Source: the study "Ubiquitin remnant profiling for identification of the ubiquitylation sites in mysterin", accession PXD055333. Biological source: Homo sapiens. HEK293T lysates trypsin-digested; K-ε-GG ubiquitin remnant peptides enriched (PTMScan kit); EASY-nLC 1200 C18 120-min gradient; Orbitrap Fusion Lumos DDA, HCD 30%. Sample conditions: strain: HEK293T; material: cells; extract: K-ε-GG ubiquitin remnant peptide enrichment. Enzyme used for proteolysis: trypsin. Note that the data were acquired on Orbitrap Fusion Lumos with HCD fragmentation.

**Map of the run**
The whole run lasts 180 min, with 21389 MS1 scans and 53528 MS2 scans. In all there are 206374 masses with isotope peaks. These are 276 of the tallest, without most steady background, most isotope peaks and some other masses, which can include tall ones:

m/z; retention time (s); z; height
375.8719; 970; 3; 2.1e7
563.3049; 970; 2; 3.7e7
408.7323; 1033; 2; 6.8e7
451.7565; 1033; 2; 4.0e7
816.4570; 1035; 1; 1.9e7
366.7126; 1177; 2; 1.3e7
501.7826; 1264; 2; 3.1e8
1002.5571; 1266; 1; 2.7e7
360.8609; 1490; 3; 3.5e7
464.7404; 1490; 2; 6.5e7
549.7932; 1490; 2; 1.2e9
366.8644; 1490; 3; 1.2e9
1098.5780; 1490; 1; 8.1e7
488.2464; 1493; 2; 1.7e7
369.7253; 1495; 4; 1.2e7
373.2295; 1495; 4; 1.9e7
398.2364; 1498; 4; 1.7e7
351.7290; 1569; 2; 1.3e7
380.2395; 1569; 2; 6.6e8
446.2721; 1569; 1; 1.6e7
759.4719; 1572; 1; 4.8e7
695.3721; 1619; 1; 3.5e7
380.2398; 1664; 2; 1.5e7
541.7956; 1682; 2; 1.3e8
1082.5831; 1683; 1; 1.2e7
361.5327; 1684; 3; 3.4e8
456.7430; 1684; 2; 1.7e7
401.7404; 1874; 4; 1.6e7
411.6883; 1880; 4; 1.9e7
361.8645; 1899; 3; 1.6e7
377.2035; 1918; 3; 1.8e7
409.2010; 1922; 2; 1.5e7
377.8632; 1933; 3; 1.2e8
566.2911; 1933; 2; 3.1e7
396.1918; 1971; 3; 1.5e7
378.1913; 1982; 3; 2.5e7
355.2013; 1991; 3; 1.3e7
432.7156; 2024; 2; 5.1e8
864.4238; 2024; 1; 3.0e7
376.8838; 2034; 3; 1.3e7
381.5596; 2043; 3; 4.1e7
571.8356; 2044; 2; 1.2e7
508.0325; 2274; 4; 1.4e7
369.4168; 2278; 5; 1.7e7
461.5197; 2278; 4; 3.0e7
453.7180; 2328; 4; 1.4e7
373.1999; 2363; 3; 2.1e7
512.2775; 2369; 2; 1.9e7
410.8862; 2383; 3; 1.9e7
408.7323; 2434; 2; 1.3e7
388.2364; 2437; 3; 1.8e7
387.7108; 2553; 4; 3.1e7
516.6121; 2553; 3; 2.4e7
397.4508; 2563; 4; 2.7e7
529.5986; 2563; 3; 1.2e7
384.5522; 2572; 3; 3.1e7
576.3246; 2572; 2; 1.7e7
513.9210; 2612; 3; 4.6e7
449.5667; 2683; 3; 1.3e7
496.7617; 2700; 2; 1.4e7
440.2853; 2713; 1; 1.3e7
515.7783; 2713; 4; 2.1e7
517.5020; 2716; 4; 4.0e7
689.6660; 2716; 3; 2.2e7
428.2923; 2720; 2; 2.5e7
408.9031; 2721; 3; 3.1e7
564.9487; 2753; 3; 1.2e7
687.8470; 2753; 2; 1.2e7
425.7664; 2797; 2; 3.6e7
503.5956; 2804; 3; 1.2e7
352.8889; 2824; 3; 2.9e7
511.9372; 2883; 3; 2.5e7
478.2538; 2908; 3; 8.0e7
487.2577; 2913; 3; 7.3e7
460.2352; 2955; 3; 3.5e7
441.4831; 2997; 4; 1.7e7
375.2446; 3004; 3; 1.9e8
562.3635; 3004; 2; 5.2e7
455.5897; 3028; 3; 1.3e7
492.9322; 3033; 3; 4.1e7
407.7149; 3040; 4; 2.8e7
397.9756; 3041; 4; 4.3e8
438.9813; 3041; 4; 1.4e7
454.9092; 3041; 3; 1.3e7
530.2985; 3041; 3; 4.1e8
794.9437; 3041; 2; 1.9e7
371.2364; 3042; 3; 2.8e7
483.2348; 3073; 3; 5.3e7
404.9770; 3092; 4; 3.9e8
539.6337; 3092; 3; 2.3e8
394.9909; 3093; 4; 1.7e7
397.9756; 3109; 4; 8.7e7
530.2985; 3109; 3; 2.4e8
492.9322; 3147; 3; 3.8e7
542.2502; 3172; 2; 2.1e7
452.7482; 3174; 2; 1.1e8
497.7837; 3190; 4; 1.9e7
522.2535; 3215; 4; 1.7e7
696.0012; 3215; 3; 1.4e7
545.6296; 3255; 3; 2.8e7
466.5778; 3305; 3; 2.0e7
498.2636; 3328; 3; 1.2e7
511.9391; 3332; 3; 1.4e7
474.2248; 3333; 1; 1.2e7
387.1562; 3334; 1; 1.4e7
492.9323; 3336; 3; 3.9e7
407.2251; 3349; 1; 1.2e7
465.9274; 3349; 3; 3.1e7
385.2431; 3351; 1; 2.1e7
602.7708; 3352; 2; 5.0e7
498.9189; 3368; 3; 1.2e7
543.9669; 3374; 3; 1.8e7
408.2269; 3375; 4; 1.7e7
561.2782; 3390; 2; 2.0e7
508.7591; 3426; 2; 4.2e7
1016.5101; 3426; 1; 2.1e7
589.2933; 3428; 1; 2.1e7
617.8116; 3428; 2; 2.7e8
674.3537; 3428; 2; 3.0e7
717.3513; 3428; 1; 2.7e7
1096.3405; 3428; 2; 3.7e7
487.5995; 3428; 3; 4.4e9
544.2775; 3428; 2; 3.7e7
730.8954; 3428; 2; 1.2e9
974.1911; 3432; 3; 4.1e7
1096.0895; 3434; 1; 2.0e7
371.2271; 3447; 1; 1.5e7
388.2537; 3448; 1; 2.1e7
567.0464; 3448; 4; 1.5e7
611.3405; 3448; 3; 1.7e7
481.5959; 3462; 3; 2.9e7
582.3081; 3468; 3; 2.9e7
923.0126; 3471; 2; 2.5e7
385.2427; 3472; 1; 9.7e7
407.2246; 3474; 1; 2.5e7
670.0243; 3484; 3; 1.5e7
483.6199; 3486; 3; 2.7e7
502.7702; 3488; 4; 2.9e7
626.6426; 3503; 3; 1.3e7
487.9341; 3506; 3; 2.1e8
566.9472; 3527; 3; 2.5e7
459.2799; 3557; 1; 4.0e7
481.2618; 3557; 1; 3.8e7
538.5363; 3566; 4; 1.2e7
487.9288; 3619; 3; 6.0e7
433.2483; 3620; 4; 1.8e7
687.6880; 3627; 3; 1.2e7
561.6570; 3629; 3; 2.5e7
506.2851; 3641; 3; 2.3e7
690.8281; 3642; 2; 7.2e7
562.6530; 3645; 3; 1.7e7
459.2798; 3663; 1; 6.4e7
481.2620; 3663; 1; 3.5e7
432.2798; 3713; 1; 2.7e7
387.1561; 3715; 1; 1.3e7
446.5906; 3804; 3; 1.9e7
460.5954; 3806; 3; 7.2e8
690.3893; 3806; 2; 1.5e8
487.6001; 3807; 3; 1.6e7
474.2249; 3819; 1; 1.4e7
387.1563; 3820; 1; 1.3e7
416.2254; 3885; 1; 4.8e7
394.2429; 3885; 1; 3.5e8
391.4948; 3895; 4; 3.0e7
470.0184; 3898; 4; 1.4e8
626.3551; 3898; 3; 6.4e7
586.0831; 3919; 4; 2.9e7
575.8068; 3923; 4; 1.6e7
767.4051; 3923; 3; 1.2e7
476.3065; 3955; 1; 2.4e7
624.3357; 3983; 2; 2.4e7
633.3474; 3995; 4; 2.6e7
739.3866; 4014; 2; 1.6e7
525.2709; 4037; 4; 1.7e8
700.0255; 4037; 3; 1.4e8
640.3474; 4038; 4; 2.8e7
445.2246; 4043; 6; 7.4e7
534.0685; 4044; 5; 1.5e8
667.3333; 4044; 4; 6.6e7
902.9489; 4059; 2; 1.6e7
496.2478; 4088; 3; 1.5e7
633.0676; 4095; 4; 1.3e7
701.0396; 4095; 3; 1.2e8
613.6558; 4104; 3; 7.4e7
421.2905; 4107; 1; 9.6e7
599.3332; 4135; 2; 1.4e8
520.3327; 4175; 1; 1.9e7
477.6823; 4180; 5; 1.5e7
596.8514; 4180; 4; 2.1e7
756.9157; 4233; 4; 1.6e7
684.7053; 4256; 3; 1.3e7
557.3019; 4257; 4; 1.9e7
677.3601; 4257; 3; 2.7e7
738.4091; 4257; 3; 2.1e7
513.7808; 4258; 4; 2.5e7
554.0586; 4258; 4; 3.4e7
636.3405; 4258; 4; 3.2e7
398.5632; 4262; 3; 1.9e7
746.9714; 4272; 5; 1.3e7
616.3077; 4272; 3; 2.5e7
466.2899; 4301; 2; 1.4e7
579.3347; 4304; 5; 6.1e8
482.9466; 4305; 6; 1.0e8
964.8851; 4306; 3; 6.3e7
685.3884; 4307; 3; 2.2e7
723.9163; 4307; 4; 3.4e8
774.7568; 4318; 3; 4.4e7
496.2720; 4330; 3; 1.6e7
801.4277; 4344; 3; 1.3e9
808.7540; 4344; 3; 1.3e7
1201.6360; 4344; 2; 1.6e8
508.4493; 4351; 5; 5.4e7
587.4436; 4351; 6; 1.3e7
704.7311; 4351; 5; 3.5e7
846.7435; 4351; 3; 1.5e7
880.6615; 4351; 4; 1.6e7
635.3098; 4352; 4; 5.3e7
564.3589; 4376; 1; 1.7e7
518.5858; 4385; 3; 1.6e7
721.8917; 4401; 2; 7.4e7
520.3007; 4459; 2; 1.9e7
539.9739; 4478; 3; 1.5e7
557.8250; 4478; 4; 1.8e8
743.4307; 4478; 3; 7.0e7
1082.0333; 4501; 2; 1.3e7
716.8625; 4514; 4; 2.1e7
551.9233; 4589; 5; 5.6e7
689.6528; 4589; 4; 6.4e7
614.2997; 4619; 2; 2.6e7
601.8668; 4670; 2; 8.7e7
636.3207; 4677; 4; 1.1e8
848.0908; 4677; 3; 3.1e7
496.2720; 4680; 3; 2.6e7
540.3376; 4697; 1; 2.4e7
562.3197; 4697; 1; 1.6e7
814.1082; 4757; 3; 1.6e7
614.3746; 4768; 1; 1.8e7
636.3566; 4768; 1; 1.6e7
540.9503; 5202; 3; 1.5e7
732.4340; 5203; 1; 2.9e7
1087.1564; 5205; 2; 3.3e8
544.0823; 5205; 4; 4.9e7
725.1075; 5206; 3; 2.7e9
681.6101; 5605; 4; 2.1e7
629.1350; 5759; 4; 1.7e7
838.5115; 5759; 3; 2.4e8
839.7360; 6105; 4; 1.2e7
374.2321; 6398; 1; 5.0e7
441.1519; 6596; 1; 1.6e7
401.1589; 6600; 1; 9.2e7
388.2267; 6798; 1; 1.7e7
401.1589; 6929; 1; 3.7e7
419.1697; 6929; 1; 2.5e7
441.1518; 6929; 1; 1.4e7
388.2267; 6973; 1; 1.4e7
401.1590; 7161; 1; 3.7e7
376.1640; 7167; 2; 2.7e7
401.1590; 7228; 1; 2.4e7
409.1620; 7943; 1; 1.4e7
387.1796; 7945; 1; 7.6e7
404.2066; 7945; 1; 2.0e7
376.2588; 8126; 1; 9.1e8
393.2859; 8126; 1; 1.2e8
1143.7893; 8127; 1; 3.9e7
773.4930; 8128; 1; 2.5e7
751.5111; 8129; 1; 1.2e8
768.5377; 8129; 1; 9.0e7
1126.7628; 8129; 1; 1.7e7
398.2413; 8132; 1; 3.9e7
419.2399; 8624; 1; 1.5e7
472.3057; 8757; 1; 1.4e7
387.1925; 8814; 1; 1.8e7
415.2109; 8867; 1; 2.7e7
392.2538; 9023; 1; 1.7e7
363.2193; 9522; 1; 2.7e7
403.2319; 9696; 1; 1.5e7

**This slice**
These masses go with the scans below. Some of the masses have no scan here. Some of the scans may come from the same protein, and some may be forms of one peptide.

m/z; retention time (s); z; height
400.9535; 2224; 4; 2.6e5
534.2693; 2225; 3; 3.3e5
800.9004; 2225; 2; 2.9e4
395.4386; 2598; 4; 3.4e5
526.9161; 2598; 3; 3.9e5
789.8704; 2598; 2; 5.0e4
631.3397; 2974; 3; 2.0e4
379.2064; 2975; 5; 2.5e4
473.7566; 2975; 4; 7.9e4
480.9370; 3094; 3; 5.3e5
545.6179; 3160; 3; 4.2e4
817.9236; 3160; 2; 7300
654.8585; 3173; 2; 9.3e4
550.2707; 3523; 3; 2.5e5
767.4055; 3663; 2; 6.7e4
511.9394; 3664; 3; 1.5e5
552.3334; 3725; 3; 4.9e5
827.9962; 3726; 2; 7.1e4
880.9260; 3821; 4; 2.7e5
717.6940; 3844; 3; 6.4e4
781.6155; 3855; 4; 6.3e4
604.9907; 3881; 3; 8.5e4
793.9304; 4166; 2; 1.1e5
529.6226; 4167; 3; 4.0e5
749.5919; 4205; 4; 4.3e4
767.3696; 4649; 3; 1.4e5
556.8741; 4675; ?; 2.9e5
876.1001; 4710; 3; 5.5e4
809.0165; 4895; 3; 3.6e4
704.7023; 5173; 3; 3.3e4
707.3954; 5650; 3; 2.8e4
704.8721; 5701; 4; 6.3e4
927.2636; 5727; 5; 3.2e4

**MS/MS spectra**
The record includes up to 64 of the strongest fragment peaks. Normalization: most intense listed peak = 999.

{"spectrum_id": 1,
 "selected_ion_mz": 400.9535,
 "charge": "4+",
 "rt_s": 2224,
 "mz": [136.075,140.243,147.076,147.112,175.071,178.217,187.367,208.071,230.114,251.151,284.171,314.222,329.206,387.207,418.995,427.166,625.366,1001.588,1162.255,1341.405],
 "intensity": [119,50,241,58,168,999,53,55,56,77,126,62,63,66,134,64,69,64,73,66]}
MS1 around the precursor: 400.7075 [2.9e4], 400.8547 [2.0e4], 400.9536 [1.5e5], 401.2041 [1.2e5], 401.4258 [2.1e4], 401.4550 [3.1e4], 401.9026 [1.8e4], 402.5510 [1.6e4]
Peaks accounted for:
* 147.076 = a2
* 175.071 = b2
* 284.171 = y2
* 625.366 = y5
* 147.112 = y1
ID: SSSSK[+114.0429]QEQDLLHK
Confidence: 0.90
Other possibilities: -
Source protein: Myb-binding protein 1A (MYBBP1A, Q9BQG0)

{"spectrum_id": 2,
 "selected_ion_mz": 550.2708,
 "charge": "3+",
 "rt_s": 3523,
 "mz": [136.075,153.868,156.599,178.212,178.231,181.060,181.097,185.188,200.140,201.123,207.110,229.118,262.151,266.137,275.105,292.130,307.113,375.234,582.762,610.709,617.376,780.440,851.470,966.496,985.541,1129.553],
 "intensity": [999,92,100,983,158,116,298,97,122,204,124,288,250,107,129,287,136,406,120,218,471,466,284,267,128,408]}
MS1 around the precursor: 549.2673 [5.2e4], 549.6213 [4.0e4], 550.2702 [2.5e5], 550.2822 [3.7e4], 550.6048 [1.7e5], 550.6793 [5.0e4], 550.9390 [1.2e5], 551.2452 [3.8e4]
Peaks accounted for:
* 136.075 = imm Y
* 617.376 = y4
* 780.440 = y5
* 1129.553 = y8
* 375.234 = y3
* 229.118 = internal VE
* 292.130 = b2
* 851.470 = y6
* 966.496 = y7
* 262.151 = y2
* 201.123 = internal LS
* 275.105 = b2-NH3
ID: YQVEYDAYK[+114.0429]LSR
Confidence: 0.99
Other possibilities: -
Source protein: Transmembrane protein 11, mitochondrial (TMEM11, P17152)

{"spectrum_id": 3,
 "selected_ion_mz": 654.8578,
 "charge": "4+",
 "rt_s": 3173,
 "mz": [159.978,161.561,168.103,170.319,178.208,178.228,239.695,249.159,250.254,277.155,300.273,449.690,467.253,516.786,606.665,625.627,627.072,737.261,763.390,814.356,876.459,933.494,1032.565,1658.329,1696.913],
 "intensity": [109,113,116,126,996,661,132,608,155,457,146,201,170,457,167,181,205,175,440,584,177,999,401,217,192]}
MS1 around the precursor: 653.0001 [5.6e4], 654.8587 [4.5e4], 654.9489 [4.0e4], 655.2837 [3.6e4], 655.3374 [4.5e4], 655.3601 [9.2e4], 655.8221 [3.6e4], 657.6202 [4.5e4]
Peaks accounted for:
* 933.494 = y8
* 516.786 = y9^2+
* 1032.565 = y9
* 467.253 = y8^2+
ID: IQGATGK[+114.0429]FNMVIPLVDGMIVSRR
Confidence: 0.30
Other possibilities: -
Source protein: Ral GTPase-activating protein subunit beta (RALGAPB, Q86X10), if the peptide is right

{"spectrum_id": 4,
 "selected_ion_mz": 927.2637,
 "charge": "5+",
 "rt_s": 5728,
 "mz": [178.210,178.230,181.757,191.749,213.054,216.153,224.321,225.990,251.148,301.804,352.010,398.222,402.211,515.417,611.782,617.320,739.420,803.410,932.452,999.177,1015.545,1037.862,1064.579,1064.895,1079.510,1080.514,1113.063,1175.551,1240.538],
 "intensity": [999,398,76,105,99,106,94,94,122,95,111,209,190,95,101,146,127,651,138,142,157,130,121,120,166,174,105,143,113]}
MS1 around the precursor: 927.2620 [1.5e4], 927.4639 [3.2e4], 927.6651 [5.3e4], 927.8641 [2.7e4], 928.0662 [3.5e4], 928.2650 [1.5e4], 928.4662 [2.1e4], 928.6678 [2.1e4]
Peaks accounted for:
* 803.410 = y7
* 398.222 = b3
* 402.211 = y7^2+
* 1080.514 = y9 M+1
* 1079.510 = y9
* 1175.551 = y10-CH4SO
* 932.452 = y8
* 251.148 = b2
ID: IHFPLATYAPVISAEK[+114.0429]AYHEQLTVAEITNAC[+57.0215]FEPANQM[+15.9949]VK
Confidence: 0.60
Other possibilities: -
Source protein: Tubulin alpha-1C chain (TUBA1C, Q9BQE3), if the peptide is right

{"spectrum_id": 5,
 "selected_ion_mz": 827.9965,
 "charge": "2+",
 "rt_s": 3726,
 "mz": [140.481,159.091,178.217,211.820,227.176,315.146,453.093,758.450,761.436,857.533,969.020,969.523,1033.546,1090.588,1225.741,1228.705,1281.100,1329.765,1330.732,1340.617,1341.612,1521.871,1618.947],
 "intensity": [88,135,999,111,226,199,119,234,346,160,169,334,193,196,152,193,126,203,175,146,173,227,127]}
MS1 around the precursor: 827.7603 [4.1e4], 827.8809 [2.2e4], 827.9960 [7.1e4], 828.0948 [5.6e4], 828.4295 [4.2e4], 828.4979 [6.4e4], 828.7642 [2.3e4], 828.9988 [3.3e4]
Peaks accounted for:
* 758.450 = y6
* 227.176 = b2
* 1329.765 = y13
* 1228.705 = y12
* 857.533 = y7
ID: ILVTGGSGLVGK[+114.0429]AIQK
Confidence: 0.85
Other possibilities: ILVTGGSGLVGKAIQK[+114.0429] [0.05]
Source protein: GDP-L-fucose synthase (GFUS, Q13630)

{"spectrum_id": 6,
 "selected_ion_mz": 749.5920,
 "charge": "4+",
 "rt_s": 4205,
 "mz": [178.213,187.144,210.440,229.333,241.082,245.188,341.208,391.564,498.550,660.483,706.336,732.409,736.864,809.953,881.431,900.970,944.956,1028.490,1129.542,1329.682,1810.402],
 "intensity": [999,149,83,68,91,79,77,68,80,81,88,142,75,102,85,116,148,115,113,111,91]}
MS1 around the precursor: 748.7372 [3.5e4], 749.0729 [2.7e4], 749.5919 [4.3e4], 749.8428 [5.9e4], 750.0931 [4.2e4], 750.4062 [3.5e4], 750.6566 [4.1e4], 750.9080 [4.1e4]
Peaks accounted for:
* 1028.490 = y7
* 1129.542 = y8
* 1329.682 = y10
* 241.082 = b2-H2O
* 881.431 = y6
ID: EEEEAFASSQSSQGAQSLTFSK[+114.0429]FEEK
Confidence: 0.55
Other possibilities: -
Source protein: Rab5 GDP/GTP exchange factor (RABGEF1, Q9UJ41), if the peptide is right

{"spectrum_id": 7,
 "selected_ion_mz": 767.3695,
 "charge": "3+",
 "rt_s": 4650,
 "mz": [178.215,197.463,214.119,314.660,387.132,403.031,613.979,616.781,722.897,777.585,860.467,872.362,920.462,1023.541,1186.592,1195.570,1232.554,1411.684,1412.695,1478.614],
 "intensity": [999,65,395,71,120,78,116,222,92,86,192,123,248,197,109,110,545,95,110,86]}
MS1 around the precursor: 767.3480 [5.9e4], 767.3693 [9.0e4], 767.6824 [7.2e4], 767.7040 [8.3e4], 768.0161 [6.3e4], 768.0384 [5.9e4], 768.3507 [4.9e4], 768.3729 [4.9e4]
Peaks accounted for:
* 1023.541 = y8
* 860.467 = y7
* 872.362 = b8
* 1412.695 = y10-NH3 M+1
* 1186.592 = y9
* 1411.684 = y10-NH3
ID: [+42.0106]-AEQSDEAVK[+114.0429]YYTLEEIQK
Confidence: 0.60
Other possibilities: -
Source protein: Cytochrome b5 (CYB5A, P00167), if the peptide is right

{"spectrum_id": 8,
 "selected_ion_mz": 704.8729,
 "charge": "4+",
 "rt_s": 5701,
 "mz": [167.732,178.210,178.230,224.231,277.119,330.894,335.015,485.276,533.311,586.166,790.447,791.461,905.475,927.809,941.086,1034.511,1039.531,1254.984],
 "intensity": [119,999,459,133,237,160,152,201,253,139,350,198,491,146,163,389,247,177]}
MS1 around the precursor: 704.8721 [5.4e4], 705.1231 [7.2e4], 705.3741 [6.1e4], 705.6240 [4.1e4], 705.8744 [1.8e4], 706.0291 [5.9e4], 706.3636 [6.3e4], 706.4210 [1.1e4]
Peaks accounted for:
* 905.475 = y9
* 1034.511 = y10
* 790.447 = y8
* 533.311 = y5
* 277.119 = b2
* 485.276 = b4-H2O
ID: EFLLIFHK[+114.0429]AAAGELQEDSGLMALAK
Confidence: 0.60
Other possibilities: -
Source protein: EF-hand domain-containing protein D1 (EFHD1, Q9BUP0), if the peptide is right

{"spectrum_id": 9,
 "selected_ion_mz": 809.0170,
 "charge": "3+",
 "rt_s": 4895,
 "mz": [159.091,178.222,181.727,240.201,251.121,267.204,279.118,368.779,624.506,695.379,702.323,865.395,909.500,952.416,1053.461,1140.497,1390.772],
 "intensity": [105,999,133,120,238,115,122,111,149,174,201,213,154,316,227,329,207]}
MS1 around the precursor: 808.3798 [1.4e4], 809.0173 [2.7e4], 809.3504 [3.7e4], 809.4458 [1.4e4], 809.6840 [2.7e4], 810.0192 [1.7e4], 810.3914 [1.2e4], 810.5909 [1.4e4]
Peaks accounted for:
* 1140.497 = y9
* 952.416 = y7
* 251.121 = y3^2+
* 1053.461 = y8
* 865.395 = y6
* 702.323 = y5
* 279.118 = b2
* 159.091 = imm W
ID: MFYK[+114.0429]DWWNSTSYSNYYR
Confidence: 0.90
Other possibilities: -
Source protein: Sterol O-acyltransferase 1 (SOAT1, P35610)

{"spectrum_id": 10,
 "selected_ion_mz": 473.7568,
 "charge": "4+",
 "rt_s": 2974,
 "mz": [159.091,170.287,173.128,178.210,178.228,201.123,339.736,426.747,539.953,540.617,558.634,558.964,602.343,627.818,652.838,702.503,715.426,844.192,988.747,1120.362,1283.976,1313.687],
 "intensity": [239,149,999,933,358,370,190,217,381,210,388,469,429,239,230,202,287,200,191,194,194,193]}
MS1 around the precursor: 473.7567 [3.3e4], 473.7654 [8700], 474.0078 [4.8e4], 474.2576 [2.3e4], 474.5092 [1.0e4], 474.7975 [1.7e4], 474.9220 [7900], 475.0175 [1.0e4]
Peaks accounted for:
* 173.128 = a2
* 602.343 = y4
* 201.123 = b2
* 715.426 = y5
* 159.091 = imm W
* 652.838 = y10-NH3^2+
* 426.747 = y6^2+
ID: TVQK[+114.0429]QGFHHLWLQR
Confidence: 0.90
Other possibilities: -
Source protein: U3 small nucleolar RNA-associated protein 4 homolog (UTP4, Q969X6)

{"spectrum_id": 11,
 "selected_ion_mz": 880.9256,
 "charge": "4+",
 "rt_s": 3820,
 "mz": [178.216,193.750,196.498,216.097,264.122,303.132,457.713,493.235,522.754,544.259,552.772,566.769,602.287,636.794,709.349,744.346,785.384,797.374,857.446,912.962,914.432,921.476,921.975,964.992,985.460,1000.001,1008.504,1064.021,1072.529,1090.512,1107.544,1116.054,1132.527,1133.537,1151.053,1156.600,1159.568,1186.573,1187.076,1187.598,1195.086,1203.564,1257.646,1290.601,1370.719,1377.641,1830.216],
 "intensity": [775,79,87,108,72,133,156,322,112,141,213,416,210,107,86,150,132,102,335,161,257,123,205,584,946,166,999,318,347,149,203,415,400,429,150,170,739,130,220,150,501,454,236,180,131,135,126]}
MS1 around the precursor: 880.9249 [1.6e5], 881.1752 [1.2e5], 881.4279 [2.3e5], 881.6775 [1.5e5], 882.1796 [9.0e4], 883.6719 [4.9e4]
Peaks accounted for:
* 1008.504 = y17^2+
* 985.460 = b8
* 1159.568 = y20^2+
* 964.992 = y16^2+
* 1195.086 = y21^2+
* 1203.564 = b10
* 1133.537 = b9 M+1
* 566.769 = b9^2+
* 1116.054 = y19^2+
* 1132.527 = b9
* 1072.529 = y18^2+
* 857.446 = y14^2+
* 493.235 = b8^2+
* 1064.021 = y18-NH3^2+
* 914.432 = b7
* 1257.646 = y9
* 1187.076 = y21-NH3^2+ M+1
* 602.287 = b10^2+
* 921.975 = y15^2+ M+1
* 1107.544 = y19-NH3^2+
* 1290.601 = b11
* 1156.600 = y8
* 1000.001 = y17-NH3^2+
* 912.962 = y15-NH3^2+
* 457.713 = b7^2+
* 744.346 = b13-H2O^2+
* 1151.053 = y20-NH3^2+
* 1377.641 = b12
* 303.132 = internal SSQ
* 785.384 = b6
* 1370.719 = y10
* 1186.573 = y21-NH3^2+
* 921.476 = y15^2+
* 216.097 = internal SQ
* 636.794 = b11-H2O^2+
ID: LQREEEEAFASSQSSQGAQSLTFSKFEEK[+114.0429]K
Confidence: 0.60
Other possibilities: LQREEEEAFASSQSSQGAQSLTFSK[+114.0429]FEEKK [0.20]; LQREEEEAFASSQSSQGAQSLTFSKFEEKK[+114.0429] [0.05]
Source protein: Rab5 GDP/GTP exchange factor (RABGEF1, Q9UJ41)

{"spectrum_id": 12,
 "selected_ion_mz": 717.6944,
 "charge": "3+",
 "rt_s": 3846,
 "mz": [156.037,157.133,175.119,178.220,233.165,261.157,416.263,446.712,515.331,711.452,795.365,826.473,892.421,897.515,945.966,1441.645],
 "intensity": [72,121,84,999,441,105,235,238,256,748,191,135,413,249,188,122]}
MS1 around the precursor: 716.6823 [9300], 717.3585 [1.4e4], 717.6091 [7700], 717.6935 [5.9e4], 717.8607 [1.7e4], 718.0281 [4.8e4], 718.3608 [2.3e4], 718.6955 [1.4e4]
Peaks accounted for:
* 711.452 = y7
* 233.165 = a2
* 515.331 = y5
* 897.515 = y9
* 416.263 = y4
* 945.966 = y16^2+
* 826.473 = y8
* 261.157 = b2
* 175.119 = y1
ID: LFYK[+114.0429]C[+57.0215]DQGQADPVVAVAR
Confidence: 0.90
Other possibilities: -
Source protein: Huntingtin (HTT, P42858)

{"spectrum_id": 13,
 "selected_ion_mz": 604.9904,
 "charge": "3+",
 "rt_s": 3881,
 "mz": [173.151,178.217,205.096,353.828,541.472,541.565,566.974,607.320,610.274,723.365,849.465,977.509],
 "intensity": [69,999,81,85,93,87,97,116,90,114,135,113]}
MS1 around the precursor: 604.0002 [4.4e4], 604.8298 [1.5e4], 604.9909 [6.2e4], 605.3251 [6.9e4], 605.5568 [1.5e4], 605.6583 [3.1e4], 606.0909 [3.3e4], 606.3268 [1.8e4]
Peaks accounted for:
* 849.465 = y6
* 607.320 = y5
* 723.365 = b6
* 977.509 = y7
* 610.274 = b5
ID: HQAC[+57.0215]LLLQK[+114.0429]TLSMR
Confidence: 0.90
Other possibilities: -
Source protein: Myb-binding protein 1A (MYBBP1A, Q9BQG0)

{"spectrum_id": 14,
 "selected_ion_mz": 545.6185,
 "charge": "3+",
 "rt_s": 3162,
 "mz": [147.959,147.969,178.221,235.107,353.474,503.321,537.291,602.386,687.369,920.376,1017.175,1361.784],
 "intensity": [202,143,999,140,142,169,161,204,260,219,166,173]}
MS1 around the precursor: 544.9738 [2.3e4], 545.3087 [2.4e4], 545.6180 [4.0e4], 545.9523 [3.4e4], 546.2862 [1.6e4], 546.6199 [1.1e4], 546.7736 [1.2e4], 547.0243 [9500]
Peaks accounted for:
* 920.376 = b7
* 602.386 = y5
* 503.321 = y4
* 537.291 = y9^2+
* 235.107 = a2
ID: FDGK[+114.0429]NEDLVDKIK
Confidence: 0.90
Other possibilities: -
Source protein: Ubiquitin thioesterase otulin (OTULIN, Q96BN8)

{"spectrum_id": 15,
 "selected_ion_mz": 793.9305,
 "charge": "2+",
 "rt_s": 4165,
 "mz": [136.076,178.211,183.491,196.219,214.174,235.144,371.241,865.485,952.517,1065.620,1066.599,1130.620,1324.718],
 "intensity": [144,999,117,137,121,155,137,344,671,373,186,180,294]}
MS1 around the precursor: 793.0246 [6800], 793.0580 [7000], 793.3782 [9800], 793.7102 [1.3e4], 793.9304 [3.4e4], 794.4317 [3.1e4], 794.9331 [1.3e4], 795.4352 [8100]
Peaks accounted for:
* 952.517 = y7
* 1065.620 = y8
* 865.485 = y6
* 1324.718 = y11
* 235.144 = a2
* 136.076 = imm Y
ID: VYSTALSSFLTK[+114.0429]R
Confidence: 0.90
Other possibilities: -
Source protein: Myb-binding protein 1A (MYBBP1A, Q9BQG0)

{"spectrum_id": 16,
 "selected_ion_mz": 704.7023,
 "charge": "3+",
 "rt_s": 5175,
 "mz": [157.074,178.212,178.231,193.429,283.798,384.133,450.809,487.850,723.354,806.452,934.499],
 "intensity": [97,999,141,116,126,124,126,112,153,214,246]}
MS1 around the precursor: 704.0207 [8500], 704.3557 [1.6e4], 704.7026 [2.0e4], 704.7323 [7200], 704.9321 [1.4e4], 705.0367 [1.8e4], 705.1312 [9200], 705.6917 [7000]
Peaks accounted for:
* 934.499 = y6
* 806.452 = y5
ID: MAATFIGNSTAIQELFK[+114.0429]R
Confidence: 0.60
Other possibilities: -
Source protein: Tubulin beta-4A chain (TUBB4A, P04350), if the peptide is right

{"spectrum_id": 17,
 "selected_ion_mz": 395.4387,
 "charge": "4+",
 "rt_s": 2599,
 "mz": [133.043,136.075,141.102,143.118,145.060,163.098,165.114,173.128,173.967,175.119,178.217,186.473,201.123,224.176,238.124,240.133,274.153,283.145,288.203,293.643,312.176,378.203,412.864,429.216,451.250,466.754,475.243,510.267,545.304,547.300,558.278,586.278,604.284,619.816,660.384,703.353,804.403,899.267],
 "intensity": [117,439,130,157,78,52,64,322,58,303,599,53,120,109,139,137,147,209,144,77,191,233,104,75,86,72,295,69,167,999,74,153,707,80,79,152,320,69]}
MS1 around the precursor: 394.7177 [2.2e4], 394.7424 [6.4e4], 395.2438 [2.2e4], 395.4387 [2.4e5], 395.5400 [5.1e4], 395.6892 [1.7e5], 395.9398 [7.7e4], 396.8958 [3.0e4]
Peaks accounted for:
* 604.284 = y4
* 136.075 = imm Y
* 804.403 = y6
* 175.119 = y1
* 475.243 = y3
* 312.176 = y2
* 586.278 = y4-H2O
* 703.353 = y5
* 238.124 = y3^2+
* 133.043 = imm C(cam)
* 145.060 = a2
* 293.643 = y4-H2O^2+
* 558.278 = y8-H2O^2+
ID: DGLC[+57.0215]SK[+114.0429]TVEYHR
Confidence: 0.99
Other possibilities: -
Source protein: Keratinocyte-associated transmembrane protein 2 (KCT2, Q8NC54) (or a close relative)

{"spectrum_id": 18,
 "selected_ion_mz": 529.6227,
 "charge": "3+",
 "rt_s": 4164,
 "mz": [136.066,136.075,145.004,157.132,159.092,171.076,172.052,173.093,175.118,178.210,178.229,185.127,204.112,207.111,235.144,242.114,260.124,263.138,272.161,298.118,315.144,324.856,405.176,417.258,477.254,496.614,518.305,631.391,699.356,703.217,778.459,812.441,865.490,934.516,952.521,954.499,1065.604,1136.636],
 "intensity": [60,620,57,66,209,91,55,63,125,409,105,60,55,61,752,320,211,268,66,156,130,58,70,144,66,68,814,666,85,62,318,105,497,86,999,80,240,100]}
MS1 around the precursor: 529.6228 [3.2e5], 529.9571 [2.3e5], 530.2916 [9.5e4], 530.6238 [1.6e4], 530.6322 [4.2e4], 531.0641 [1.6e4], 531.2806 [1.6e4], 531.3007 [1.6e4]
Same neutral mass as scan 15, in a different charge state and at about the same time. Recurring here: scan 15's y6, y7 and y8.
Peaks accounted for:
* 952.521 = y7
* 518.305 = y3
* 235.144 = a2
* 631.391 = y4
* 136.075 = imm Y
* 865.490 = y6
* 242.114 = internal STA-H2O
* 778.459 = y5
* 263.138 = b2
* 1065.604 = y8
* 260.124 = internal STA
* 417.258 = y2
* 175.118 = y1
* 1136.636 = y9
* 934.516 = y7-H2O
* 157.132 = internal AL-CO
* 272.161 = internal ALS
* 173.093 = internal TA
* 185.127 = internal AL
ID: VYSTALSSFLTK[+114.0429]R
Confidence: 0.99
Other possibilities: -
Source protein: Myb-binding protein 1A (MYBBP1A, Q9BQG0)

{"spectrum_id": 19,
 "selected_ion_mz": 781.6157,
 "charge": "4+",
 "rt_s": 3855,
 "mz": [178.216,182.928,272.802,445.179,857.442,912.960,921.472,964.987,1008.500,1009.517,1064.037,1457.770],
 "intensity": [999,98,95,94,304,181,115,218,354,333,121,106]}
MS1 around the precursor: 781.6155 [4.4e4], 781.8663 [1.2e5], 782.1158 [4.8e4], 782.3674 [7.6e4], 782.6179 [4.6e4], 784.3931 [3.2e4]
Peaks accounted for:
* 1008.500 = y17^2+
* 1009.517 = y7
* 857.442 = y14^2+
* 964.987 = y16^2+
* 912.960 = y15-NH3^2+
* 921.472 = y15^2+
* 1457.770 = y11
ID: EEEEAFASSQSSQGAQSLTFSK[+114.0429]FEEKK
Confidence: 0.30
Other possibilities: EEEEAFASSQSSQGAQSLTFSKFEEK[+114.0429]K [0.30]
Source protein: Rab5 GDP/GTP exchange factor (RABGEF1, Q9UJ41), if the peptide is right

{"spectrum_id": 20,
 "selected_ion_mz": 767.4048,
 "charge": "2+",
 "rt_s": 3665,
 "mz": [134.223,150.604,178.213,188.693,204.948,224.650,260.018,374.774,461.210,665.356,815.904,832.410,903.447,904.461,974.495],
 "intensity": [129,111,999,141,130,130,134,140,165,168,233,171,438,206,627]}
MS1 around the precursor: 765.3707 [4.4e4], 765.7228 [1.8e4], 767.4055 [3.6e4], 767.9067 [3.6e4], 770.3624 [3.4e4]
Peaks accounted for:
* 974.495 = y9
* 903.447 = y8
* 832.410 = y7
* 665.356 = y11^2+
ID: FGIK[+114.0429]AAEEQLSAR
Confidence: 0.90
Other possibilities: -
Source protein: HAUS augmin-like complex subunit 1 (HAUS1, Q96CS2)

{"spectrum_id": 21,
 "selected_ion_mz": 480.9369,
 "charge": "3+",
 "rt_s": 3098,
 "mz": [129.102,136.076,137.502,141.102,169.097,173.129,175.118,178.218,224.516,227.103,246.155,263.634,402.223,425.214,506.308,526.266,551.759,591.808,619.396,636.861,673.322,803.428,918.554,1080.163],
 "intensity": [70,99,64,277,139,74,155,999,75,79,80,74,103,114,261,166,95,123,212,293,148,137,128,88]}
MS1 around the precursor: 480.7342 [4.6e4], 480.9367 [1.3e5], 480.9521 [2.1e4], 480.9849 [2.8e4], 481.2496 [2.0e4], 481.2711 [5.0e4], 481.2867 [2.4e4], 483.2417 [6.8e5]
Peaks accounted for:
* 636.861 = y10^2+
* 141.102 = a2
* 506.308 = y4
* 619.396 = y5
* 175.118 = y1
* 169.097 = b2
* 918.554 = y7
* 246.155 = y2
ID: APPEQGK[+114.0429]IFIAR
Confidence: 0.99
Other possibilities: -
Source protein: Sterol O-acyltransferase 1 (SOAT1, P35610)

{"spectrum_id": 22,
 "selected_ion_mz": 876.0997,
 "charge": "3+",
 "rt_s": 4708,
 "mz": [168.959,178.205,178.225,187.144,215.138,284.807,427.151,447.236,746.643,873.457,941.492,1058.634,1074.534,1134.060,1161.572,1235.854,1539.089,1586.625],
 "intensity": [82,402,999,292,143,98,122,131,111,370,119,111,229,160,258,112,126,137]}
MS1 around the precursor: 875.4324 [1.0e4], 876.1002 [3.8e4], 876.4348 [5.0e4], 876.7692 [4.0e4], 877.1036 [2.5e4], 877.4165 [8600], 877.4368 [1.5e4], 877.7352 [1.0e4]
Peaks accounted for:
* 873.457 = y7
* 187.144 = a2
* 1161.572 = y10
* 1074.534 = y9
* 1134.060 = b21^2+
* 215.138 = b2
* 447.236 = y4
ID: TLFGTNLASQFDGLSSNPSK[+114.0429]SQGR
Confidence: 0.90
Other possibilities: -
Source protein: Huntingtin (HTT, P42858)

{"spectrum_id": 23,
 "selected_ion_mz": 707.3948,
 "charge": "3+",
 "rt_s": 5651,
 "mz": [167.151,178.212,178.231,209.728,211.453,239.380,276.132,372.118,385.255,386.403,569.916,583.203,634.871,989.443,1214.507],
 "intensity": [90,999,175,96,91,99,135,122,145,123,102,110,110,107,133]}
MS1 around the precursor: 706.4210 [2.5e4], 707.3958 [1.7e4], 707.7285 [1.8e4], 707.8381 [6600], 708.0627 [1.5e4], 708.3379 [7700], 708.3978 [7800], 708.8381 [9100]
Peaks accounted for:
* 385.255 = y3
* 276.132 = b2
ID: FQNYMVALVNK[+114.0429]SLLPLR
Confidence: 0.60
Other possibilities: -
Source protein: Autophagy-related protein 9A (ATG9A, Q7Z3C6), if the peptide is right

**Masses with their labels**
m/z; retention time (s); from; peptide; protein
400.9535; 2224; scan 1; SSSSK[+114.0429]QEQDLLHK; MYBBP1A
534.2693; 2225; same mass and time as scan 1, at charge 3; SSSSK[+114.0429]QEQDLLHK; MYBBP1A
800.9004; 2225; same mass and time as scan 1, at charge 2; SSSSK[+114.0429]QEQDLLHK; MYBBP1A
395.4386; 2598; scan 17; DGLC[+57.0215]SK[+114.0429]TVEYHR; KCT2 (or a close relative)
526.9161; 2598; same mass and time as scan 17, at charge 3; DGLC[+57.0215]SK[+114.0429]TVEYHR; KCT2 (or a close relative)
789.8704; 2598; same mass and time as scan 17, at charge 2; DGLC[+57.0215]SK[+114.0429]TVEYHR; KCT2 (or a close relative)
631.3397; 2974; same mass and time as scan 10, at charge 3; TVQK[+114.0429]QGFHHLWLQR; UTP4
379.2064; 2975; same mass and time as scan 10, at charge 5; TVQK[+114.0429]QGFHHLWLQR; UTP4
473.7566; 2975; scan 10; TVQK[+114.0429]QGFHHLWLQR; UTP4
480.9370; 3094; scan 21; APPEQGK[+114.0429]IFIAR; SOAT1
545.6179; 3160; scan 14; FDGK[+114.0429]NEDLVDKIK; OTULIN
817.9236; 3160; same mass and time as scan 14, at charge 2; FDGK[+114.0429]NEDLVDKIK; OTULIN
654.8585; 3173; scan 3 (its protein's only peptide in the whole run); IQGATGK[+114.0429]FNMVIPLVDGMIVSRR (only a guess); RALGAPB, if the peptide is right (rests on one peptide)
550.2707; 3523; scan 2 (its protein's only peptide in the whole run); YQVEYDAYK[+114.0429]LSR; TMEM11 (rests on one peptide)
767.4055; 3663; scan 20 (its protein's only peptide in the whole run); FGIK[+114.0429]AAEEQLSAR; HAUS1 (rests on one peptide)
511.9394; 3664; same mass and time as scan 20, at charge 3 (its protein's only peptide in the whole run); FGIK[+114.0429]AAEEQLSAR; HAUS1 (rests on one peptide)
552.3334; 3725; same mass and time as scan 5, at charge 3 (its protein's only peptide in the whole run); ILVTGGSGLVGK[+114.0429]AIQK (site uncertain); GFUS (rests on one peptide)
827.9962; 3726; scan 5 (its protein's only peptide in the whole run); ILVTGGSGLVGK[+114.0429]AIQK (site uncertain); GFUS (rests on one peptide)
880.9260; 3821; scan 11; LQREEEEAFASSQSSQGAQSLTFSKFEEK[+114.0429]K (site uncertain); RABGEF1
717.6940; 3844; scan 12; LFYK[+114.0429]C[+57.0215]DQGQADPVVAVAR; HTT
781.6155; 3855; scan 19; EEEEAFASSQSSQGAQSLTFSK[+114.0429]FEEKK (only a guess); RABGEF1, if the peptide is right
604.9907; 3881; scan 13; HQAC[+57.0215]LLLQK[+114.0429]TLSMR; MYBBP1A
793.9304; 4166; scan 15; VYSTALSSFLTK[+114.0429]R; MYBBP1A
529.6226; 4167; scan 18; VYSTALSSFLTK[+114.0429]R; MYBBP1A
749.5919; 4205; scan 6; EEEEAFASSQSSQGAQSLTFSK[+114.0429]FEEK (uncertain); RABGEF1, if the peptide is right
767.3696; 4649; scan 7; [+42.0106]-AEQSDEAVK[+114.0429]YYTLEEIQK (uncertain); CYB5A, if the peptide is right
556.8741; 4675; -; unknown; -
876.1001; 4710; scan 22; TLFGTNLASQFDGLSSNPSK[+114.0429]SQGR; HTT
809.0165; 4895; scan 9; MFYK[+114.0429]DWWNSTSYSNYYR; SOAT1
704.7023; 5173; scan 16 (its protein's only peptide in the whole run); MAATFIGNSTAIQELFK[+114.0429]R (uncertain); TUBB4A, if the peptide is right (rests on one peptide)
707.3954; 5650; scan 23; FQNYMVALVNK[+114.0429]SLLPLR (uncertain); ATG9A, if the peptide is right
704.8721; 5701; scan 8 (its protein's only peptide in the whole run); EFLLIFHK[+114.0429]AAAGELQEDSGLMALAK (uncertain); EFHD1, if the peptide is right (rests on one peptide)
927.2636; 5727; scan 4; IHFPLATYAPVISAEK[+114.0429]AYHEQLTVAEITNAC[+57.0215]FEPANQM[+15.9949]VK (uncertain); TUBA1C, if the peptide is right

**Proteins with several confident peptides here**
- Scans 1, 13, 15 and 18: 3 peptides of Myb-binding protein 1A (MYBBP1A, Q9BQG0). These scans cover residues 862-874, 977-989 and 1028-1041 of its 1328 residues.
- Scans 9 and 21: 2 peptides of Sterol O-acyltransferase 1 (SOAT1, P35610). These scans cover residues 114-125 and 402-418 of its 550 residues.
- Scans 12 and 22: 2 peptides of Huntingtin (HTT, P42858). These scans cover residues 938-955 and 1318-1341 of its 3142 residues.